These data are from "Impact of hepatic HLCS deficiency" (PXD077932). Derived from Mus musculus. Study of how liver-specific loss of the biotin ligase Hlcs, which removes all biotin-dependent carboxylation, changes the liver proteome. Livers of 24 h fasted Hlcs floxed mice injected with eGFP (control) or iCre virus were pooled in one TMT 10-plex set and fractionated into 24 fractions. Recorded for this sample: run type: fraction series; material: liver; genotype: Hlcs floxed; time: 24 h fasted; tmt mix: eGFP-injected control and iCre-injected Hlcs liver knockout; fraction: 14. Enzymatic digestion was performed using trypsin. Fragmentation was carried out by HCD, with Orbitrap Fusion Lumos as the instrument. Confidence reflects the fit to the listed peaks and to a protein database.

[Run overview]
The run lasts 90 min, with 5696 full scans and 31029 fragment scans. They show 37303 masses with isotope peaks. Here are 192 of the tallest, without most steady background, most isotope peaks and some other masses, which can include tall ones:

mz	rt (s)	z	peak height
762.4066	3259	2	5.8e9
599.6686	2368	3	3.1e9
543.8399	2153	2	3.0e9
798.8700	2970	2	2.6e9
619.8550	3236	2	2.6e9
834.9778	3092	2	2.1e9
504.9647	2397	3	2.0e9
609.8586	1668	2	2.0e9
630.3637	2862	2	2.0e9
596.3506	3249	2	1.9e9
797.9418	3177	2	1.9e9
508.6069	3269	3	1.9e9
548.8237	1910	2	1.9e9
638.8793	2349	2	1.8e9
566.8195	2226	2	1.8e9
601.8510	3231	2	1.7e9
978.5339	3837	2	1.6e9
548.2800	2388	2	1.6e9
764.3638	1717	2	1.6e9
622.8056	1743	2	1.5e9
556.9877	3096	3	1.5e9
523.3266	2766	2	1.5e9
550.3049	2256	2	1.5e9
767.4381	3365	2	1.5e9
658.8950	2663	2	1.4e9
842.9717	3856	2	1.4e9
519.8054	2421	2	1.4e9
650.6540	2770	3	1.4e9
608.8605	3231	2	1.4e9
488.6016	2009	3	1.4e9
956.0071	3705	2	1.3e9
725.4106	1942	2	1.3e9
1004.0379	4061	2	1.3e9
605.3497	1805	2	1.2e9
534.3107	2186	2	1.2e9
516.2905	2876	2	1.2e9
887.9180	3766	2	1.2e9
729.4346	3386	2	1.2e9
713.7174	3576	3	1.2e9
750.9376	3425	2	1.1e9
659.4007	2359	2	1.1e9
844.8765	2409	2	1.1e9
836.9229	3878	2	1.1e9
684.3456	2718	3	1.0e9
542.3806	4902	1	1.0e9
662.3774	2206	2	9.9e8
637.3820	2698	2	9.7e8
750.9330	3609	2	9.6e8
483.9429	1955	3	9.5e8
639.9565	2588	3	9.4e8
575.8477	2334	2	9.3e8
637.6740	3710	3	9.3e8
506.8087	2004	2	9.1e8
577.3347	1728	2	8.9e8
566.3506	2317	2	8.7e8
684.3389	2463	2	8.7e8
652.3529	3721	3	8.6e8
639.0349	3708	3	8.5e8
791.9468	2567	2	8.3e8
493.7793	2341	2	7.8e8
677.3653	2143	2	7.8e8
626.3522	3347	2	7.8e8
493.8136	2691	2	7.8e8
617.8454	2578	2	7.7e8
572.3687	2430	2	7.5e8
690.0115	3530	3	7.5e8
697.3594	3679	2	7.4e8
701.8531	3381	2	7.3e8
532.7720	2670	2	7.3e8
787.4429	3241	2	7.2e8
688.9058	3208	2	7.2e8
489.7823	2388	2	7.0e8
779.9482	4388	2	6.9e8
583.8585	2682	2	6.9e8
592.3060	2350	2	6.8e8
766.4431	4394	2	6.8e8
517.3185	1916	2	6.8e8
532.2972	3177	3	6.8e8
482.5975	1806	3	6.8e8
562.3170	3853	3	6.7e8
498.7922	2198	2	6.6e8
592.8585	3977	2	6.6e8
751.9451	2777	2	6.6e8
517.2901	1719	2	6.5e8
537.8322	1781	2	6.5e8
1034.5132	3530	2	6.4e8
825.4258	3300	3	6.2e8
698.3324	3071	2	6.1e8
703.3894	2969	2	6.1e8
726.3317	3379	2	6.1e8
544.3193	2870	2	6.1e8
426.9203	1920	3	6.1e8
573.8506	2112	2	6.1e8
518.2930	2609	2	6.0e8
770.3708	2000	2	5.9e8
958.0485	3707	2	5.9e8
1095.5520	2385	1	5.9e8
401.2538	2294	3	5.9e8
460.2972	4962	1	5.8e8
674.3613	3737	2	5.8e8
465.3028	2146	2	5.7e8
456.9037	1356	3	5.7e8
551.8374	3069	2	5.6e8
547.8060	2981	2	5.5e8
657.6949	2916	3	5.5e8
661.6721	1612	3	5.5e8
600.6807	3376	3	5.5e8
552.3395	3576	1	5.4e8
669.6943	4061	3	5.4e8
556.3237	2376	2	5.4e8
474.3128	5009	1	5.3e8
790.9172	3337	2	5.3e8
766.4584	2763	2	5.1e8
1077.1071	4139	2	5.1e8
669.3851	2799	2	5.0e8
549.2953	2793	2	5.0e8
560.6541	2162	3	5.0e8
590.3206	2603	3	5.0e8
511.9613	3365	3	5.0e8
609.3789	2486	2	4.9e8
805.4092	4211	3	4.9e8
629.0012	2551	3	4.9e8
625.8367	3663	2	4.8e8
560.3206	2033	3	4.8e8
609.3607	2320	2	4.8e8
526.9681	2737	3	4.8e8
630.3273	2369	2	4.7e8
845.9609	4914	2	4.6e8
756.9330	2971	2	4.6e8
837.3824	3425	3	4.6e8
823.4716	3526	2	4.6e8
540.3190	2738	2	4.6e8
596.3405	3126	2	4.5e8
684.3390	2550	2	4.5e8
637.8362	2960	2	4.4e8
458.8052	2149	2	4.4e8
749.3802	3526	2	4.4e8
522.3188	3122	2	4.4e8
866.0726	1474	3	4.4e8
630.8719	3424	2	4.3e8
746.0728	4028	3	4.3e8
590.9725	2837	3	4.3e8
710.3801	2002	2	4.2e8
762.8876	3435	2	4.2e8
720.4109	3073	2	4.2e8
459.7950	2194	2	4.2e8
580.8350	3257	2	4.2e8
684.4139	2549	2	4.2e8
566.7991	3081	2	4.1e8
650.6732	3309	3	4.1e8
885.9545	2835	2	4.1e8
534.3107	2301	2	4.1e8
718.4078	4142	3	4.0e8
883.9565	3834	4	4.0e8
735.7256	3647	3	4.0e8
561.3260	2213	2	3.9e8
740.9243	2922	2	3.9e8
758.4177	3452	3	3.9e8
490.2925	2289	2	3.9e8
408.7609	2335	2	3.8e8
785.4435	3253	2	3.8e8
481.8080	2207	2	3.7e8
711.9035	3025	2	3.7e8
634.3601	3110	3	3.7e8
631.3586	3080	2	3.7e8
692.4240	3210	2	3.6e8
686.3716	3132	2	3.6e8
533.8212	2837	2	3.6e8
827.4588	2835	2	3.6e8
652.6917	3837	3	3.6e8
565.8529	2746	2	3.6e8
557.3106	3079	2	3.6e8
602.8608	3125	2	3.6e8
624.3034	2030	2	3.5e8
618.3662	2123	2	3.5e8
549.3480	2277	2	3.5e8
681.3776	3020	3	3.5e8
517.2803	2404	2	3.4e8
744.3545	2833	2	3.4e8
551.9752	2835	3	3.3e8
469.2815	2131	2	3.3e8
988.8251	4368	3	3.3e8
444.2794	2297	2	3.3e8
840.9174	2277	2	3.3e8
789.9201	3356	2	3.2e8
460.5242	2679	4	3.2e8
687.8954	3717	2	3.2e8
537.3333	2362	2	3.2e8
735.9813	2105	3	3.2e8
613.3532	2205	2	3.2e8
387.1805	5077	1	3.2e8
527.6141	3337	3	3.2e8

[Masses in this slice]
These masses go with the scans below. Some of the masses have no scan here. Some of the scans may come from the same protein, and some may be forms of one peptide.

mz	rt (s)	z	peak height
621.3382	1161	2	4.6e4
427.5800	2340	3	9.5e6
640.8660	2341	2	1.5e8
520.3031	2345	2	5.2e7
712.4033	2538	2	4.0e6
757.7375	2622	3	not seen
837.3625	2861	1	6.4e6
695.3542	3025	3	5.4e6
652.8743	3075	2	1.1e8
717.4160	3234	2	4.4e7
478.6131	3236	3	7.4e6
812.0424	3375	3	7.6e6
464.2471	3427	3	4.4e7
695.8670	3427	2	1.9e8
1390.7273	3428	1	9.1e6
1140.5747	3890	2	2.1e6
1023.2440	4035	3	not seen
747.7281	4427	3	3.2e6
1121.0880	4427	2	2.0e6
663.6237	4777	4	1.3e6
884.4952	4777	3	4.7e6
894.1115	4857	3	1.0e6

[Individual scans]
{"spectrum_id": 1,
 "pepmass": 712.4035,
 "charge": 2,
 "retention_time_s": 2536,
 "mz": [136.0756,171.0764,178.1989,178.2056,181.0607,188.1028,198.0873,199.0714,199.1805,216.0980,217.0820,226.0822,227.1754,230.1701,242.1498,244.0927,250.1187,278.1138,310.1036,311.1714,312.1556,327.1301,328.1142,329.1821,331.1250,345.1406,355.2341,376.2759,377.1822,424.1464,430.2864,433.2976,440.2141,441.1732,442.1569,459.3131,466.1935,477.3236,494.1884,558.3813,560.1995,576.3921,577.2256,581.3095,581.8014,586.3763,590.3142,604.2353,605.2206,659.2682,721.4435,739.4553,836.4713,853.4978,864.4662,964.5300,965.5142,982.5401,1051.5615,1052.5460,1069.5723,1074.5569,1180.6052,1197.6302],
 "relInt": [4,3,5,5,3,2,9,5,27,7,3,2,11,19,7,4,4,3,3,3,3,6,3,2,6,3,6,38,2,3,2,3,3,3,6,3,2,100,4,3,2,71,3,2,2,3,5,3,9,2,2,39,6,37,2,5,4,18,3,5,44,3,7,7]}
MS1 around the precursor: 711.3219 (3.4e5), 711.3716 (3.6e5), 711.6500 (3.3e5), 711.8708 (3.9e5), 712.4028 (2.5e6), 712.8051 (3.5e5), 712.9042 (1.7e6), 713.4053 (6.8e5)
Sequence: LLQSENYVTK(tmt)
Reliability: 0.99
Protein: Calcium-binding protein 39-like (Cab39l, Q9DB16)
Marked peaks: 376.2759 (y1), 477.3236 (y2), 576.3921 (y3), 739.4553 (y4), 853.4978 (y5), 982.5401 (y6), 1069.5723 (y7), 1197.6302 (y8), 227.1754 (b2), 355.2341 (b3), 459.3131 (y2-H2O), 558.3813 (y3-H2O), 721.4435 (y4-H2O), 836.4713 (y5-NH3), 964.5300 (y6-H2O), 965.5142 (y6-NH3), 1051.5615 (y7-H2O), 1052.5460 (y7-NH3), 1180.6052 (y8-NH3), 590.3142 (y8-H2O²⁺), 199.1805 (a2), 188.1028 (QS-CO internal), 198.0873 (QS-H2O internal), 199.0714 (SE-H2O internal), 216.0980 (QS internal), 217.0820 (SE internal), 226.0822 (EN-H2O internal), 242.1498 (LQ internal), 244.0927 (EN internal), 250.1187 (NY-CO internal), 278.1138 (NY internal), 311.1714 (LQS-H2O internal), 327.1301 (QSE-H2O internal), 329.1821 (LQS internal), 331.1250 (SEN internal), 345.1406 (QSE internal), 377.1822 (NYV internal), 494.1884 (SENY internal), 136.0756 (immonium Y), 230.1701 (intact tag)

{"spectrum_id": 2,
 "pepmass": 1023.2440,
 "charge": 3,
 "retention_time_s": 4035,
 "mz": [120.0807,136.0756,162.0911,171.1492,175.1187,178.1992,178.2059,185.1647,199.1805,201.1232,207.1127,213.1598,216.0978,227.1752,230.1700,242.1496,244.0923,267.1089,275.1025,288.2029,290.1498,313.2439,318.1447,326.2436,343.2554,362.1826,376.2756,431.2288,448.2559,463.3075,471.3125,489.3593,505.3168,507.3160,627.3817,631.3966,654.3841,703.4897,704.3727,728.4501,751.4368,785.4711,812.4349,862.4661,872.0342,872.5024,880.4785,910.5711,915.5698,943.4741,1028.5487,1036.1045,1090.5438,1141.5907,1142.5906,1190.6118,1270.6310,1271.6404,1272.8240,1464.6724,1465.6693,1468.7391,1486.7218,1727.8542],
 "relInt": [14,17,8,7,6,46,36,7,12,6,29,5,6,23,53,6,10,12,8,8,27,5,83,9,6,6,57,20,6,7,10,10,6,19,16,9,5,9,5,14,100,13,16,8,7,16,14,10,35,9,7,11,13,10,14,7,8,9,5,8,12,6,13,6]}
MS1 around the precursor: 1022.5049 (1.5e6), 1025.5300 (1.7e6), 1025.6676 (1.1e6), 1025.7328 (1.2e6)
Sequence: LLVLEDENANVDEVELK(tmt)PDTLIK(tmt)
Reliability: 0.90
Protein: Cullin-1 (Cul1, Q9WTX6)
Marked peaks: 376.2756 (y1), 489.3593 (y2), 703.4897 (y4), 915.5698 (y6), 1272.8240 (y7), 872.0342 (y11²⁺), 1036.1045 (y14²⁺), 227.1752 (b2), 326.2436 (b3), 812.4349 (b7), 199.1805 (a2), 230.1700 (intact tag)

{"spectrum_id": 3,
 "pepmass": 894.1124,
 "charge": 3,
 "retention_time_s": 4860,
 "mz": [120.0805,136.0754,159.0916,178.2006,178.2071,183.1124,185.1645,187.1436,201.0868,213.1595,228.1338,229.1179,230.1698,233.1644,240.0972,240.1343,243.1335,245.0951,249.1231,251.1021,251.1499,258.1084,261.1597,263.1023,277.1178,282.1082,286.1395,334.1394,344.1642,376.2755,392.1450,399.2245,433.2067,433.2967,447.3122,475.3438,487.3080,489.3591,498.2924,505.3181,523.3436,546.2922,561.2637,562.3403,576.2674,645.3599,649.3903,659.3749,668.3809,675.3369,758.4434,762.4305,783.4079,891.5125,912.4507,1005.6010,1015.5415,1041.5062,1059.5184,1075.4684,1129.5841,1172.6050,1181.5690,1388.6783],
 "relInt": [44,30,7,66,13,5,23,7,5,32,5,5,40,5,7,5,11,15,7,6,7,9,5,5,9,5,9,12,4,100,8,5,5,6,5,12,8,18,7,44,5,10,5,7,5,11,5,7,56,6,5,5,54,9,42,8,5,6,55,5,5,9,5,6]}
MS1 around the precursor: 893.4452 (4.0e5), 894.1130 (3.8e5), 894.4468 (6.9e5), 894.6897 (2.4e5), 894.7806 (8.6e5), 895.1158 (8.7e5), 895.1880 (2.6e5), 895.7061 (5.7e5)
Sequence: VLVADFLEQNYDTIFEDYEK(tmt)
Reliability: 0.99
Protein: Calcium-binding protein 39-like (Cab39l, Q9DB16)
Marked peaks: 376.2755 (y1), 505.3181 (y2), 668.3809 (y3), 783.4079 (y4), 912.4507 (y5), 1059.5184 (y6), 1172.6050 (y7), 1388.6783 (y9), 213.1595 (b2), 498.2924 (b5), 645.3599 (b6), 758.4434 (b7), 1015.5415 (b9), 1129.5841 (b10), 487.3080 (y2-H2O), 1041.5062 (y6-H2O), 185.1645 (a2), 233.1644 (FL-CO internal), 240.0972 (EQ-H2O internal), 243.1335 (LE internal), 249.1231 (FE-CO internal), 258.1084 (EQ internal), 261.1597 (FL internal), 263.1023 (DF internal), 277.1178 (FE internal), 286.1395 (VAD internal), 334.1394 (ADF internal), 392.1450 (FED internal), 399.2245 (LVAD internal), 433.2067 (VADF internal), 120.0805 (immonium F), 136.0754 (immonium Y), 230.1698 (intact tag)

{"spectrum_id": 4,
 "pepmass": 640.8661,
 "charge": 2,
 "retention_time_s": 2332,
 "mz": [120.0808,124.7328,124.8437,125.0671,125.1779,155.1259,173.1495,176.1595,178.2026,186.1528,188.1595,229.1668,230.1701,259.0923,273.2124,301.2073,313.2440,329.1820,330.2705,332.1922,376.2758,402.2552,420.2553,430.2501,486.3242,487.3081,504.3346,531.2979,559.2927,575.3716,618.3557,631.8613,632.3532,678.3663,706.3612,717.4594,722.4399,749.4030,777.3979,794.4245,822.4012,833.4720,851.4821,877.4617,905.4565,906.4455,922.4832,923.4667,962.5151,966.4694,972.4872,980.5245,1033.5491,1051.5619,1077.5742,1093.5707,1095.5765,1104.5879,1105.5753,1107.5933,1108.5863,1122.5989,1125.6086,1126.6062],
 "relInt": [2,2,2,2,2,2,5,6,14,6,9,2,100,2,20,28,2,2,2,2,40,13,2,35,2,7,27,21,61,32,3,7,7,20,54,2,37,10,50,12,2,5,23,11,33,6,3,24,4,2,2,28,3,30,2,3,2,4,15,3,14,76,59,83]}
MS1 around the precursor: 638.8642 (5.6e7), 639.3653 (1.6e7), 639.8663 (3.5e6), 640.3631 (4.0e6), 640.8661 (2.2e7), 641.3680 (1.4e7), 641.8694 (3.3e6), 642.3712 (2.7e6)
Sequence: (tmt)-AEEFAQK(tmt)
Reliability: 0.99
Protein: Trans-1,2-dihydrobenzene-1,2-diol dehydrogenase (Dhdh, Q9DBB8)
Marked peaks: 376.2758 (y1), 504.3346 (y2), 575.3716 (y3), 722.4399 (y4), 851.4821 (y5), 980.5245 (y6), 301.2073 (b1), 430.2501 (b2), 559.2927 (b3), 706.3612 (b4), 777.3979 (b5), 905.4565 (b6), 486.3242 (y2-H2O), 487.3081 (y2-NH3), 833.4720 (y5-H2O), 962.5151 (y6-H2O), 273.2124 (a1), 402.2552 (a2), 531.2979 (a3), 678.3663 (a4), 749.4030 (a5), 877.4617 (a6), 631.8613 (precursor-H2O²⁺), 632.3532 (precursor-NH3²⁺), 259.0923 (EE internal), 120.0808 (immonium F), 230.1701 (intact tag)

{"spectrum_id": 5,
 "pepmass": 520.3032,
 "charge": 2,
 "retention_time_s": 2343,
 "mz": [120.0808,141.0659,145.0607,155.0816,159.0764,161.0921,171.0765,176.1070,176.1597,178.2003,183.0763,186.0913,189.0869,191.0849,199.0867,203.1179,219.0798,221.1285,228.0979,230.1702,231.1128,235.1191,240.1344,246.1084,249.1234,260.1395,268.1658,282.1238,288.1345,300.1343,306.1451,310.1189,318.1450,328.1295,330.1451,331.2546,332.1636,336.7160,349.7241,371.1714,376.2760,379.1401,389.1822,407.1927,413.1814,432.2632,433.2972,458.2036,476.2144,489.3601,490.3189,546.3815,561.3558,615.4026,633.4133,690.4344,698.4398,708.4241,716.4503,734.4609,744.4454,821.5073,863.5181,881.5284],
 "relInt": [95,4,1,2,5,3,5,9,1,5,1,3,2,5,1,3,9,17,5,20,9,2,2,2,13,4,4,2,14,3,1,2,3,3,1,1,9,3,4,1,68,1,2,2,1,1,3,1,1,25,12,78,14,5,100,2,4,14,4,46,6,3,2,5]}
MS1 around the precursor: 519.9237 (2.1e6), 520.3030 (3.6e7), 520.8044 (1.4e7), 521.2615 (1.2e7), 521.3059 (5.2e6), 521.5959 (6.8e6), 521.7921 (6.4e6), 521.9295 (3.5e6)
Sequence: GTFTSGLK(tmt)
Reliability: 0.99
Protein: Succinate--CoA ligase [ADP-forming] subunit beta, mitochondrial (Sucla2, Q9Z2I9)
Marked peaks: 376.2760 (y1), 489.3601 (y2), 546.3815 (y3), 633.4133 (y4), 734.4609 (y5), 881.5284 (y6), 159.0764 (b2), 306.1451 (b3), 407.1927 (b4), 615.4026 (y4-H2O), 716.4503 (y5-H2O), 863.5181 (y6-H2O), 432.2632 (y6-H2O²⁺), 141.0659 (b2-H2O), 288.1345 (b3-H2O), 389.1822 (b4-H2O), 476.2144 (b5-H2O), 145.0607 (SG internal), 161.0921 (TS-CO internal), 171.0765 (TS-H2O internal), 189.0869 (TS internal), 221.1285 (TF-CO internal), 228.0979 (TSG-H2O internal), 231.1128 (TF-H2O internal), 246.1084 (TSG internal), 249.1234 (TF internal), 120.0808 (immonium F), 230.1702 (intact tag)

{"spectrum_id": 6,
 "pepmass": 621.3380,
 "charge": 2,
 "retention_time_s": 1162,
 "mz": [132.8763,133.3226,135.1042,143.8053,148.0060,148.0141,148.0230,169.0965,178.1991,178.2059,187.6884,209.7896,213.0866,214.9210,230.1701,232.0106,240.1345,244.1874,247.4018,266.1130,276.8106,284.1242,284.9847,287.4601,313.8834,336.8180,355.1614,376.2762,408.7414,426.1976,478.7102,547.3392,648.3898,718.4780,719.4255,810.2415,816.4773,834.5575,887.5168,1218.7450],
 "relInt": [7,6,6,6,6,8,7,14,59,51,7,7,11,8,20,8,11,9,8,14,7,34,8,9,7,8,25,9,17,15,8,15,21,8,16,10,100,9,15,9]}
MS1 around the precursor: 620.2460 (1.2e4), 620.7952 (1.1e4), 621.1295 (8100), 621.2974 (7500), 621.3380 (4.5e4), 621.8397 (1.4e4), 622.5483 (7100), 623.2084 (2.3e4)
Sequence: DPAAAPATGNK(tmt)
Reliability: 0.99
Protein: 2-oxoglutarate dehydrogenase complex component E1 (Ogdh, Q60597)
Marked peaks: 376.2762 (y1), 547.3392 (y3), 648.3898 (y4), 719.4255 (y5), 816.4773 (y6), 408.7414 (y6²⁺), 887.5168 (y7), 213.0866 (b2), 284.1242 (b3), 355.1614 (b4), 426.1976 (b5), 266.1130 (b3-H2O), 169.0965 (PA internal), 240.1345 (PAA internal), 230.1701 (intact tag)

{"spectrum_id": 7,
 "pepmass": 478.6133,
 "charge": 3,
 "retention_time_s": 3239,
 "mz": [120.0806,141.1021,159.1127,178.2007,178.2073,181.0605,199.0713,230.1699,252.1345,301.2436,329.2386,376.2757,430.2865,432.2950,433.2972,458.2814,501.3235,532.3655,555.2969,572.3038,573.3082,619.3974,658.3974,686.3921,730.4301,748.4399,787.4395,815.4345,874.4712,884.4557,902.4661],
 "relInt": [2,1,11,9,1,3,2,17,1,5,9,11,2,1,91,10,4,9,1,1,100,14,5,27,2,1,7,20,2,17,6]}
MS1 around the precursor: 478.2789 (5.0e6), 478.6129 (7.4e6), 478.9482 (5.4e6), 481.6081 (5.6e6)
Sequence: (tmt)-VEDLESVGK(tmt)
Reliability: 0.99
Protein: Dermcidin (DCD, P81605, Homo sapiens), a common contaminant
Marked peaks: 376.2757 (y1), 433.2972 (y2), 532.3655 (y3), 619.3974 (y4), 748.4399 (y5), 329.2386 (b1), 458.2814 (b2), 573.3082 (b3), 686.3921 (b4), 815.4345 (b5), 902.4661 (b6), 730.4301 (y5-H2O), 555.2969 (b3-H2O), 884.4557 (b6-H2O), 301.2436 (a1), 430.2865 (a2), 658.3974 (a4), 787.4395 (a5), 874.4712 (a6), 230.1699 (intact tag)

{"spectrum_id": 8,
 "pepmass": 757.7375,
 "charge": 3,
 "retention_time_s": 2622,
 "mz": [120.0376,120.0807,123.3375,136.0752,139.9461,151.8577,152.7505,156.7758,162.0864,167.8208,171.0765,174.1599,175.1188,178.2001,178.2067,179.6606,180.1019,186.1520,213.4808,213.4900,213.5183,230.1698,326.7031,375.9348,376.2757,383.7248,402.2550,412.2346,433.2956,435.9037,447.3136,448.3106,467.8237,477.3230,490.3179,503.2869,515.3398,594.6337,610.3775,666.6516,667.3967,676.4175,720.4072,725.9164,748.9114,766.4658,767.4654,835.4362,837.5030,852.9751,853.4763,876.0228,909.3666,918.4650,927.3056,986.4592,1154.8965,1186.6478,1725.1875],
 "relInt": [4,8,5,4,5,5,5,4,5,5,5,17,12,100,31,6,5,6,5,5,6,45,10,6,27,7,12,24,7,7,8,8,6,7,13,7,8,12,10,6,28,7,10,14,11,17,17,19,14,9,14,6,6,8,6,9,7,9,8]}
Sequence: (tmt)-TAIHNGLSENGLDTEGGK(tmt)
Reliability: 0.99
Protein: NAD kinase (Nadk, P58058)
Marked peaks: 376.2757 (y1), 433.2956 (y2), 490.3179 (y3), 720.4072 (y5), 835.4362 (y6), 402.2550 (b2), 515.3398 (b3), 326.7031 (b4²⁺), 383.7248 (b5²⁺), 412.2346 (b6²⁺), 503.2869 (b8-H2O²⁺), 230.1698 (intact tag)

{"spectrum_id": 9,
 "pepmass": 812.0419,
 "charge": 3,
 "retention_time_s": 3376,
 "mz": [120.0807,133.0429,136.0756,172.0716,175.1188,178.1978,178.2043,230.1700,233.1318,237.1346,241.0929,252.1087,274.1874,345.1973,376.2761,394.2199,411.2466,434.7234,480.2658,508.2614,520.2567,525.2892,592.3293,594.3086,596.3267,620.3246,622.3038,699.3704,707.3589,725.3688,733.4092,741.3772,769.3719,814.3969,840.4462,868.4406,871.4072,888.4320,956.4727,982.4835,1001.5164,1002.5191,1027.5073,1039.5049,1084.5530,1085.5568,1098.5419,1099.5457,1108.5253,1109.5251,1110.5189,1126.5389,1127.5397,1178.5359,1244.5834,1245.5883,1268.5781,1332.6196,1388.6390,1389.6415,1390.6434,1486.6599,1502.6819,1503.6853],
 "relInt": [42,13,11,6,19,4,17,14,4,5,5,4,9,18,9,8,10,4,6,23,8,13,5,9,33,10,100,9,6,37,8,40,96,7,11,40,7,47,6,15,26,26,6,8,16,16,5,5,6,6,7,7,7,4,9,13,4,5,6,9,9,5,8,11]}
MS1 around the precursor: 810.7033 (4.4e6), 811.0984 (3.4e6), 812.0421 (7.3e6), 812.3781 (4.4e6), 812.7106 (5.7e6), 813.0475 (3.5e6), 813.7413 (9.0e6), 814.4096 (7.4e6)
Sequence: (tmt)-DYNFVNGSC(cam)M(ox)LYEANHVR
Reliability: 0.99
Protein: Trans-1,2-dihydrobenzene-1,2-diol dehydrogenase (Dhdh, Q9DBB8)
Marked peaks: 175.1188 (y1), 274.1874 (y2), 411.2466 (y3), 525.2892 (y4), 596.3267 (y5), 725.3688 (y6), 888.4320 (y7), 1001.5164 (y8), 345.1973 (b1), 508.2614 (b2), 622.3038 (b3), 769.3719 (b4), 868.4406 (b5), 982.4835 (b6), 1039.5049 (b7), 1126.5389 (b8), 394.2199 (y3-NH3), 707.3589 (y6-H2O), 871.4072 (y7-NH3), 1084.5530 (y9-CH4SO), 1244.5834 (y10-CH4SO), 1388.6390 (y12-CH4SO), 1502.6819 (y13-CH4SO), 1108.5253 (b8-H2O), 480.2658 (a2), 594.3086 (a3), 741.3772 (a4), 840.4462 (a5), 1098.5419 (a8), 172.0716 (NG internal), 237.1346 (HV internal), 252.1087 (NH internal), 120.0807 (immonium F), 133.0429 (immonium C(cam)), 136.0756 (immonium Y), 230.1700 (intact tag), 1002.5191 (y8 isotope), 1085.5568 (y9-CH4SO isotope), 1099.5457 (a8 isotope), 1109.5251 (b8-H2O isotope), 1110.5189 (b8-H2O 2nd isotope), 1127.5397 (b8 isotope), 1245.5883 (y10-CH4SO isotope), 1389.6415 (y12-CH4SO isotope), 1390.6434 (y12-CH4SO 2nd isotope), 1503.6853 (y13-CH4SO isotope)

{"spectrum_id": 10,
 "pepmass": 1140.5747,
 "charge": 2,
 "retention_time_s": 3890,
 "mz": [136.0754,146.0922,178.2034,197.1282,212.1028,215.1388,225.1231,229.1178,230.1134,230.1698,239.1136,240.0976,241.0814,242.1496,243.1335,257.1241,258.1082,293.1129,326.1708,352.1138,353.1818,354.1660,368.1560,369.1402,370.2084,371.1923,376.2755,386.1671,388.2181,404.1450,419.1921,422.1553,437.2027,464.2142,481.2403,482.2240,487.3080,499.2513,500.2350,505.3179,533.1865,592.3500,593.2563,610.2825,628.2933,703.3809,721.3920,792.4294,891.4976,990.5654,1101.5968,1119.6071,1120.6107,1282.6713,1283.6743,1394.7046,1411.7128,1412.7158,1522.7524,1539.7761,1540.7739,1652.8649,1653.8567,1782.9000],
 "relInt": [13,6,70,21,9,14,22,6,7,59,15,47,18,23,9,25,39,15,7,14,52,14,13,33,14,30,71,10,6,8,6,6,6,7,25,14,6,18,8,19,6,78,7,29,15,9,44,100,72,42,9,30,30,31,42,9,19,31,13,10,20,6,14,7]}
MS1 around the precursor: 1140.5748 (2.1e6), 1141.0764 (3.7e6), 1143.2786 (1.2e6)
Sequence: ELQQELQEYEVVAESEK(tmt)
Reliability: 0.99
Protein: Synapse-associated protein 1 (Syap1, Q9D5V6)
Marked peaks: 376.2755 (y1), 505.3179 (y2), 592.3500 (y3), 721.3920 (y4), 792.4294 (y5), 891.4976 (y6), 990.5654 (y7), 1119.6071 (y8), 1282.6713 (y9), 1411.7128 (y10), 1539.7761 (y11), 1652.8649 (y12), 243.1335 (b2), 371.1923 (b3), 499.2513 (b4), 628.2933 (b5), 487.3080 (y2-H2O), 703.3809 (y4-H2O), 1101.5968 (y8-H2O), 1522.7524 (y11-NH3), 225.1231 (b2-H2O), 353.1818 (b3-H2O), 354.1660 (b3-NH3), 481.2403 (b4-H2O), 482.2240 (b4-NH3), 610.2825 (b5-H2O), 215.1388 (a2), 229.1178 (EV internal), 230.1134 (QE-CO internal), 240.0976 (QE-H2O internal), 242.1496 (LQ internal), 257.1241 (QQ internal), 258.1082 (QE internal), 293.1129 (EY internal), 368.1560 (QQE-H2O internal), 370.2084 (LQQ internal), 386.1671 (QQE internal), 404.1450 (EYE-H2O internal), 422.1553 (EYE internal), 500.2350 (ELQE internal), 136.0754 (immonium Y), 230.1698 (intact tag), 1120.6107 (y8 isotope), 1283.6743 (y9 isotope), 1412.7158 (y10 isotope)

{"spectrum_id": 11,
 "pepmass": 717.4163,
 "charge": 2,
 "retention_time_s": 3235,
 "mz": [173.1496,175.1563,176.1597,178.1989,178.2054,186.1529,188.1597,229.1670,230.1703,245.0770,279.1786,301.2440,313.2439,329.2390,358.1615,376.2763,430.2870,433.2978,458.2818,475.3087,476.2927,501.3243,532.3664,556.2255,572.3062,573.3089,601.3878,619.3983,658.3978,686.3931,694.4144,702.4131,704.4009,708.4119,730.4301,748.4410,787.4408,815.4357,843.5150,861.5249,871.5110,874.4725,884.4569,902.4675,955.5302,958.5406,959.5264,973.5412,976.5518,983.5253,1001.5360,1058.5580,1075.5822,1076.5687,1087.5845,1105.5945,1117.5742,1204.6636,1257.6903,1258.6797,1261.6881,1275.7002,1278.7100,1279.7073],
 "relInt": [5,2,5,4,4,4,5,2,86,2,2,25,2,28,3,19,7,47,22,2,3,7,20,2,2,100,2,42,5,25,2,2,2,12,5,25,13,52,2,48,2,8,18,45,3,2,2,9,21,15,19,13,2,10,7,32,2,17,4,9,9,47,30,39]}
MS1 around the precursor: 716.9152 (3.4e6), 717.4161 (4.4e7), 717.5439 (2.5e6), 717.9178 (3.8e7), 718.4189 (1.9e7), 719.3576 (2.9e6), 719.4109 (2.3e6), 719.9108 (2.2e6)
The same neutral mass as scan 7, at another charge and at about the same time. Recurring here: that scan's b4, b5, b6, y1, y2, y3, y4 and y5.
Sequence: (tmt)-VEDLESVGK(tmt)
Reliability: 0.99
Protein: Dermcidin (DCD, P81605, Homo sapiens), a common contaminant
Marked peaks: 376.2763 (y1), 433.2978 (y2), 532.3664 (y3), 619.3983 (y4), 748.4410 (y5), 861.5249 (y6), 976.5518 (y7), 1105.5945 (y8), 329.2390 (b1), 458.2818 (b2), 573.3089 (b3), 686.3931 (b4), 815.4357 (b5), 902.4675 (b6), 1001.5360 (b7), 1058.5580 (b8), 601.3878 (y4-H2O), 730.4301 (y5-H2O), 843.5150 (y6-H2O), 958.5406 (y7-H2O), 959.5264 (y7-NH3), 1087.5845 (y8-H2O), 884.4569 (b6-H2O), 983.5253 (b7-H2O), 301.2440 (a1), 430.2870 (a2), 658.3978 (a4), 787.4408 (a5), 874.4725 (a6), 973.5412 (a7), 708.4119 (precursor-H2O²⁺), 245.0770 (ED internal), 358.1615 (EDL internal), 230.1703 (intact tag)

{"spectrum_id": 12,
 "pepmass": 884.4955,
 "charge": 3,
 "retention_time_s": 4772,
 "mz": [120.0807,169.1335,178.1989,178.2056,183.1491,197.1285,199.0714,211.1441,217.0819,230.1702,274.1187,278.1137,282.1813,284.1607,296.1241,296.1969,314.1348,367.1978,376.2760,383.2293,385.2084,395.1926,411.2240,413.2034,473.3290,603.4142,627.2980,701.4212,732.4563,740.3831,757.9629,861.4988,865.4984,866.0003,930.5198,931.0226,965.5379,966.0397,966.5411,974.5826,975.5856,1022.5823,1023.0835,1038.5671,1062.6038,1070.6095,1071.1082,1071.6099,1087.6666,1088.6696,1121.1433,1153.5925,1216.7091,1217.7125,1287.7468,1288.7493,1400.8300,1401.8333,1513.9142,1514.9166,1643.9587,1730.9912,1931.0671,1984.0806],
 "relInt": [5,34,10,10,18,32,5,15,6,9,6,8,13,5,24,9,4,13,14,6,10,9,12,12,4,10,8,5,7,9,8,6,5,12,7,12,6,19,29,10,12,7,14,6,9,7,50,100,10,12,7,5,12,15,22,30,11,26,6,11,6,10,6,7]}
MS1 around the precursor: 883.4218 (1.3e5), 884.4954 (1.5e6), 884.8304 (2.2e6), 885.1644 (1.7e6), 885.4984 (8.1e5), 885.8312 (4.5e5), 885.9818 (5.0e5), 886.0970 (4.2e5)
Sequence: ESPVVPLAESELLAEILEEARK(tmt)
Reliability: 0.99
Protein: Trans-1,2-dihydrobenzene-1,2-diol dehydrogenase (Dhdh, Q9DBB8)
Marked peaks: 376.2760 (y1), 603.4142 (y3), 732.4563 (y4), 861.4988 (y5), 974.5826 (y6), 1087.6666 (y7), 1216.7091 (y8), 1287.7468 (y9), 1400.8300 (y10), 1513.9142 (y11), 865.4984 (y13²⁺), 965.5379 (y15²⁺), 1070.6095 (y17²⁺), 217.0819 (b2), 314.1348 (b3), 413.2034 (b4), 199.0714 (b2-H2O), 296.1241 (b3-H2O), 395.1926 (b4-H2O), 385.2084 (a4), 282.1813 (PLA internal), 284.1607 (SPV internal), 296.1969 (PVV internal), 383.2293 (SPVV internal), 411.2240 (PLAE internal), 627.2980 (PLAESE internal), 230.1702 (intact tag), 975.5856 (y6 isotope), 1088.6696 (y7 isotope), 1217.7125 (y8 isotope), 1288.7493 (y9 isotope)

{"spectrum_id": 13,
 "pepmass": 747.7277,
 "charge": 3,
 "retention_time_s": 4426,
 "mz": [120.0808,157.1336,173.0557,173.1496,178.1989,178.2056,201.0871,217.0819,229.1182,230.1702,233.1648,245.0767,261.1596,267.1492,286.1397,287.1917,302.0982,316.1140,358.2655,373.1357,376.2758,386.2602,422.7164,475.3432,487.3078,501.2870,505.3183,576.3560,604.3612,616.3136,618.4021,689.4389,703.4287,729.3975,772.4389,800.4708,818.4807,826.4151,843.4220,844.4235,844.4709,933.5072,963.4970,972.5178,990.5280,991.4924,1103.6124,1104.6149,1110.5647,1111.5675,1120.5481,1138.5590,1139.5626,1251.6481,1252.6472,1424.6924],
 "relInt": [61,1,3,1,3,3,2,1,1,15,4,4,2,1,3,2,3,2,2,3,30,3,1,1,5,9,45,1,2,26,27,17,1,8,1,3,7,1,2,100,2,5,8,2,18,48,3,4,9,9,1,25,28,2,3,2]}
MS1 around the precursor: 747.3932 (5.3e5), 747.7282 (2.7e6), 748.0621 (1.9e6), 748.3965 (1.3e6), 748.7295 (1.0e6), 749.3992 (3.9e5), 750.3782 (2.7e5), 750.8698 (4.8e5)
Sequence: (tmt)-GVDDLDFFIGDEAIEK(tmt)
Reliability: 0.99
Protein: Actin-related protein 3 (Actr3, Q99JY9)
Marked peaks: 376.2758 (y1), 505.3183 (y2), 618.4021 (y3), 689.4389 (y4), 818.4807 (y5), 933.5072 (y6), 990.5280 (y7), 1103.6124 (y8), 287.1917 (b1), 386.2602 (b2), 501.2870 (b3), 616.3136 (b4), 729.3975 (b5), 844.4235 (b6), 991.4924 (b7), 1138.5590 (b8), 1251.6481 (b9), 487.3078 (y2-H2O), 800.4708 (y5-H2O), 972.5178 (y7-H2O), 826.4151 (b6-H2O), 1120.5481 (b8-H2O), 358.2655 (a2), 963.4970 (a7), 1110.5647 (a8), 173.0557 (GD internal), 201.0871 (EA internal), 217.0819 (DE-CO internal), 229.1182 (DL internal), 233.1648 (FI-CO internal), 245.0767 (DE internal), 261.1596 (FI internal), 286.1397 (IGD internal), 302.0982 (GDE internal), 316.1140 (DEA internal), 373.1357 (GDEA internal), 120.0808 (immonium F), 230.1702 (intact tag), 1104.6149 (y8 isotope), 1111.5675 (a8 isotope), 1139.5626 (b8 isotope), 1252.6472 (b9 isotope)

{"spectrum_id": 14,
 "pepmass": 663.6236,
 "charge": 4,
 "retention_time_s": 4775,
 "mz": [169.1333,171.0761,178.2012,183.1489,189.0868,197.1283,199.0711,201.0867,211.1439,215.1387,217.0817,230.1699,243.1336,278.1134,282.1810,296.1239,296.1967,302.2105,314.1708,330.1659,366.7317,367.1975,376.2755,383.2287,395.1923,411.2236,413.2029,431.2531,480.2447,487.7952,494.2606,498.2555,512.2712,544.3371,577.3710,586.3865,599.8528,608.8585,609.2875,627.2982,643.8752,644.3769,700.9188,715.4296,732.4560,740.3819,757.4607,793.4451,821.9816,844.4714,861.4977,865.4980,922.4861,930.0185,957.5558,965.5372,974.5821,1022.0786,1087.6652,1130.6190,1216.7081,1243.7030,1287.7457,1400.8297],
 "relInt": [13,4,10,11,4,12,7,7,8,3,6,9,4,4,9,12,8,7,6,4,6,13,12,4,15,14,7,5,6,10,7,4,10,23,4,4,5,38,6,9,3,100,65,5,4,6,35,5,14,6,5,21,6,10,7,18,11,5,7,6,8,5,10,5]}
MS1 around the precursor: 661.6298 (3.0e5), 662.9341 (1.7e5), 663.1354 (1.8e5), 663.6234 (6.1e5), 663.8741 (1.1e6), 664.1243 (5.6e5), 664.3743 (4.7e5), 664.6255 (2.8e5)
The same neutral mass as scan 12, at another charge and at about the same time. Recurring here: scan 12's y5, y6, y7, y8, y9, y10, y13²⁺ and y15²⁺.
Sequence: ESPVVPLAESELLAEILEEARK(tmt)
Reliability: 0.99
Protein: Trans-1,2-dihydrobenzene-1,2-diol dehydrogenase (Dhdh, Q9DBB8)
Marked peaks: 376.2755 (y1), 302.2105 (y3²⁺), 732.4560 (y4), 366.7317 (y4²⁺), 861.4977 (y5), 431.2531 (y5²⁺), 974.5821 (y6), 487.7952 (y6²⁺), 1087.6652 (y7), 544.3371 (y7²⁺), 1216.7081 (y8), 608.8585 (y8²⁺), 1287.7457 (y9), 644.3769 (y9²⁺), 1400.8297 (y10), 700.9188 (y10²⁺), 757.4607 (y11²⁺), 821.9816 (y12²⁺), 865.4980 (y13²⁺), 930.0185 (y14²⁺), 965.5372 (y15²⁺), 1022.0786 (y16²⁺), 217.0817 (b2), 413.2029 (b4), 512.2712 (b5), 793.4451 (b8), 922.4861 (b9), 586.3865 (y3-NH3), 715.4296 (y4-NH3), 844.4714 (y5-NH3), 957.5558 (y6-NH3), 599.8528 (y8-H2O²⁺), 199.0711 (b2-H2O), 296.1239 (b3-H2O), 395.1923 (b4-H2O), 494.2606 (b5-H2O), 189.0868 (a2), 169.1333 (PV-CO internal), 183.1489 (PL-CO internal), 197.1283 (PV internal), 201.0867 (AE internal), 211.1439 (PL internal), 215.1387 (EL-CO internal), 243.1336 (EL internal), 282.1810 (PLA internal), 296.1967 (PVV internal), 314.1708 (LAE internal), 330.1659 (SEL internal), 383.2287 (SPVV internal), 411.2236 (PLAE internal), 498.2555 (PLAES internal), 577.3710 (PVVPLA internal), 627.2982 (PLAESE internal), 230.1699 (intact tag)

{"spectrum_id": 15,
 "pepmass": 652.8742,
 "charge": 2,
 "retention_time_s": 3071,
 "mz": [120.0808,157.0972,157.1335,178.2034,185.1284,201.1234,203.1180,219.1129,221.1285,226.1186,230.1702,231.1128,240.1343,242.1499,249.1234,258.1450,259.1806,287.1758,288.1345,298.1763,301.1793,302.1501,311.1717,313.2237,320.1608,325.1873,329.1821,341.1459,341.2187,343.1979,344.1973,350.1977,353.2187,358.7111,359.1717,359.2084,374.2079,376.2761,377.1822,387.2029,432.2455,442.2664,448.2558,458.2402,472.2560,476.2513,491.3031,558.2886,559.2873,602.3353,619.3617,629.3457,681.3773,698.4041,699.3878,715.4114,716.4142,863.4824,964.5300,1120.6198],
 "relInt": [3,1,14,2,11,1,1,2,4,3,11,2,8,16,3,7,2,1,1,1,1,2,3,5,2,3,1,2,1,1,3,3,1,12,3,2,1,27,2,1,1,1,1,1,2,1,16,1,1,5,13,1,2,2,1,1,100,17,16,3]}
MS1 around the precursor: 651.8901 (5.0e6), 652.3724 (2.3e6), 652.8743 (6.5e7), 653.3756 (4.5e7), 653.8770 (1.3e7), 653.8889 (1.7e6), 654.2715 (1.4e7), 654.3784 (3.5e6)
Sequence: AIGVTFPQDK(tmt)
Reliability: 0.99
Protein: Trans-1,2-dihydrobenzene-1,2-diol dehydrogenase (Dhdh, Q9DBB8)
Marked peaks: 376.2761 (y1), 491.3031 (y2), 619.3617 (y3), 716.4142 (y4), 863.4824 (y5), 432.2455 (y5²⁺), 964.5300 (y6), 1120.6198 (y8), 185.1284 (b2), 242.1499 (b3), 341.2187 (b4), 442.2664 (b5), 602.3353 (y3-NH3), 698.4041 (y4-H2O), 699.3878 (y4-NH3), 157.1335 (a2), 313.2237 (a4), 157.0972 (GV internal), 201.1234 (VT internal), 221.1285 (TF-CO internal), 226.1186 (PQ internal), 231.1128 (TF-H2O internal), 240.1343 (GVT-H2O internal), 249.1234 (TF internal), 258.1450 (GVT internal), 341.1459 (PQD internal), 120.0808 (immonium F), 230.1702 (intact tag)

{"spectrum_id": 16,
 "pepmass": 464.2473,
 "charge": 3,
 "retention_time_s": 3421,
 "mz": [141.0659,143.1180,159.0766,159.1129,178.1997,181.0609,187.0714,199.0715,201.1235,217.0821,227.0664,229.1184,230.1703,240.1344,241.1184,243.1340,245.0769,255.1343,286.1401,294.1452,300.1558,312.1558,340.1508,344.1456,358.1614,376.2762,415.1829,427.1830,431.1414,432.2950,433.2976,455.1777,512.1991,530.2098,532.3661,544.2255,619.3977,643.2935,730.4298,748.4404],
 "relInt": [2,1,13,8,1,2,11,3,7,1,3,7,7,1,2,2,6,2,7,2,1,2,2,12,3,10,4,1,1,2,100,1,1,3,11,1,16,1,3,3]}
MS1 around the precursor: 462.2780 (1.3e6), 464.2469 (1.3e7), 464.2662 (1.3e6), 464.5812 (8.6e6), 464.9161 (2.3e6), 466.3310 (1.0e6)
Relative to scan 11, this peptide measures about 43.10 Da lighter. Shared peaks include that scan's y1, y2, y3, y4 and y5. Moved by the same mass: that scan's b1 to 286.1401 (b3 here), b2 to 415.1829 (b4 here), b3 to 530.2098 (b5 here), b4 to 643.2935 (b6 here).
Sequence: DAVEDLESVGK(tmt)
Reliability: 0.99
Protein: Dermcidin (DCD, P81605, Homo sapiens), a common contaminant
Marked peaks: 376.2762 (y1), 433.2976 (y2), 532.3661 (y3), 619.3977 (y4), 748.4404 (y5), 187.0714 (b2), 286.1401 (b3), 415.1829 (b4), 530.2098 (b5), 643.2935 (b6), 730.4298 (y5-H2O), 512.1991 (b5-H2O), 159.0766 (a2), 199.0715 (ES-H2O internal), 201.1235 (VE-CO internal), 217.0821 (ES internal), 227.0664 (ED-H2O internal), 229.1184 (VE internal), 243.1340 (LE internal), 245.0769 (ED internal), 300.1558 (AVE internal), 340.1508 (EDL-H2O internal), 344.1456 (VED internal), 358.1614 (EDL internal), 230.1703 (intact tag)

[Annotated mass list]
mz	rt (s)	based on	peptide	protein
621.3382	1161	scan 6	DPAAAPATGNK(tmt)	Ogdh
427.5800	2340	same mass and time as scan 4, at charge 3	(tmt)-AEEFAQK(tmt)	Dhdh
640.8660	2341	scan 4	(tmt)-AEEFAQK(tmt)	Dhdh
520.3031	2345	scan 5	GTFTSGLK(tmt)	Sucla2
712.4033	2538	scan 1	LLQSENYVTK(tmt)	Cab39l
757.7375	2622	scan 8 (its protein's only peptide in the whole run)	(tmt)-TAIHNGLSENGLDTEGGK(tmt)	Nadk (rests on one peptide)
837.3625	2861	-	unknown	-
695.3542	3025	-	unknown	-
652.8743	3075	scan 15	AIGVTFPQDK(tmt)	Dhdh
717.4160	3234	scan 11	(tmt)-VEDLESVGK(tmt)	DCD of Homo sapiens, a contaminant
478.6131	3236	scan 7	(tmt)-VEDLESVGK(tmt)	DCD of Homo sapiens, a contaminant
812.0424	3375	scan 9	(tmt)-DYNFVNGSC(cam)M(ox)LYEANHVR	Dhdh
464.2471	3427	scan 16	DAVEDLESVGK(tmt)	DCD of Homo sapiens, a contaminant
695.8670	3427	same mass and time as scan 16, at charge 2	DAVEDLESVGK(tmt)	DCD of Homo sapiens, a contaminant
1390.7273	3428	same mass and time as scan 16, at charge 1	DAVEDLESVGK(tmt)	DCD of Homo sapiens, a contaminant
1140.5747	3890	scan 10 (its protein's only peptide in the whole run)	ELQQELQEYEVVAESEK(tmt)	Syap1 (rests on one peptide)
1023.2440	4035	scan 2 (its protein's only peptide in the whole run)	LLVLEDENANVDEVELK(tmt)PDTLIK(tmt)	Cul1 (rests on one peptide)
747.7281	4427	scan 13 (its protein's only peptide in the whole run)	(tmt)-GVDDLDFFIGDEAIEK(tmt)	Actr3 (rests on one peptide)
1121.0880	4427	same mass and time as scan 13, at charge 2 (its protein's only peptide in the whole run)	(tmt)-GVDDLDFFIGDEAIEK(tmt)	Actr3 (rests on one peptide)
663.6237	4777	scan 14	ESPVVPLAESELLAEILEEARK(tmt)	Dhdh
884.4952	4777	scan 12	ESPVVPLAESELLAEILEEARK(tmt)	Dhdh
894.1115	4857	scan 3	VLVADFLEQNYDTIFEDYEK(tmt)	Cab39l

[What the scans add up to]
- Scans 1 and 3: 2 peptides of Calcium-binding protein 39-like (Cab39l, Q9DB16). These scans cover residues 196-225 of its 337 residues.
- Scans 4, 9, 12, 14 and 15: 4 peptides of Trans-1,2-dihydrobenzene-1,2-diol dehydrogenase (Dhdh, Q9DBB8). These scans cover residues 42-48, 275-292 and 301-332 of its 333 residues.
- Scans 7, 11 and 16: 2 peptides of Dermcidin (DCD, P81605, Homo sapiens), a common contaminant. These scans cover residues 86-96 of its 110 residues.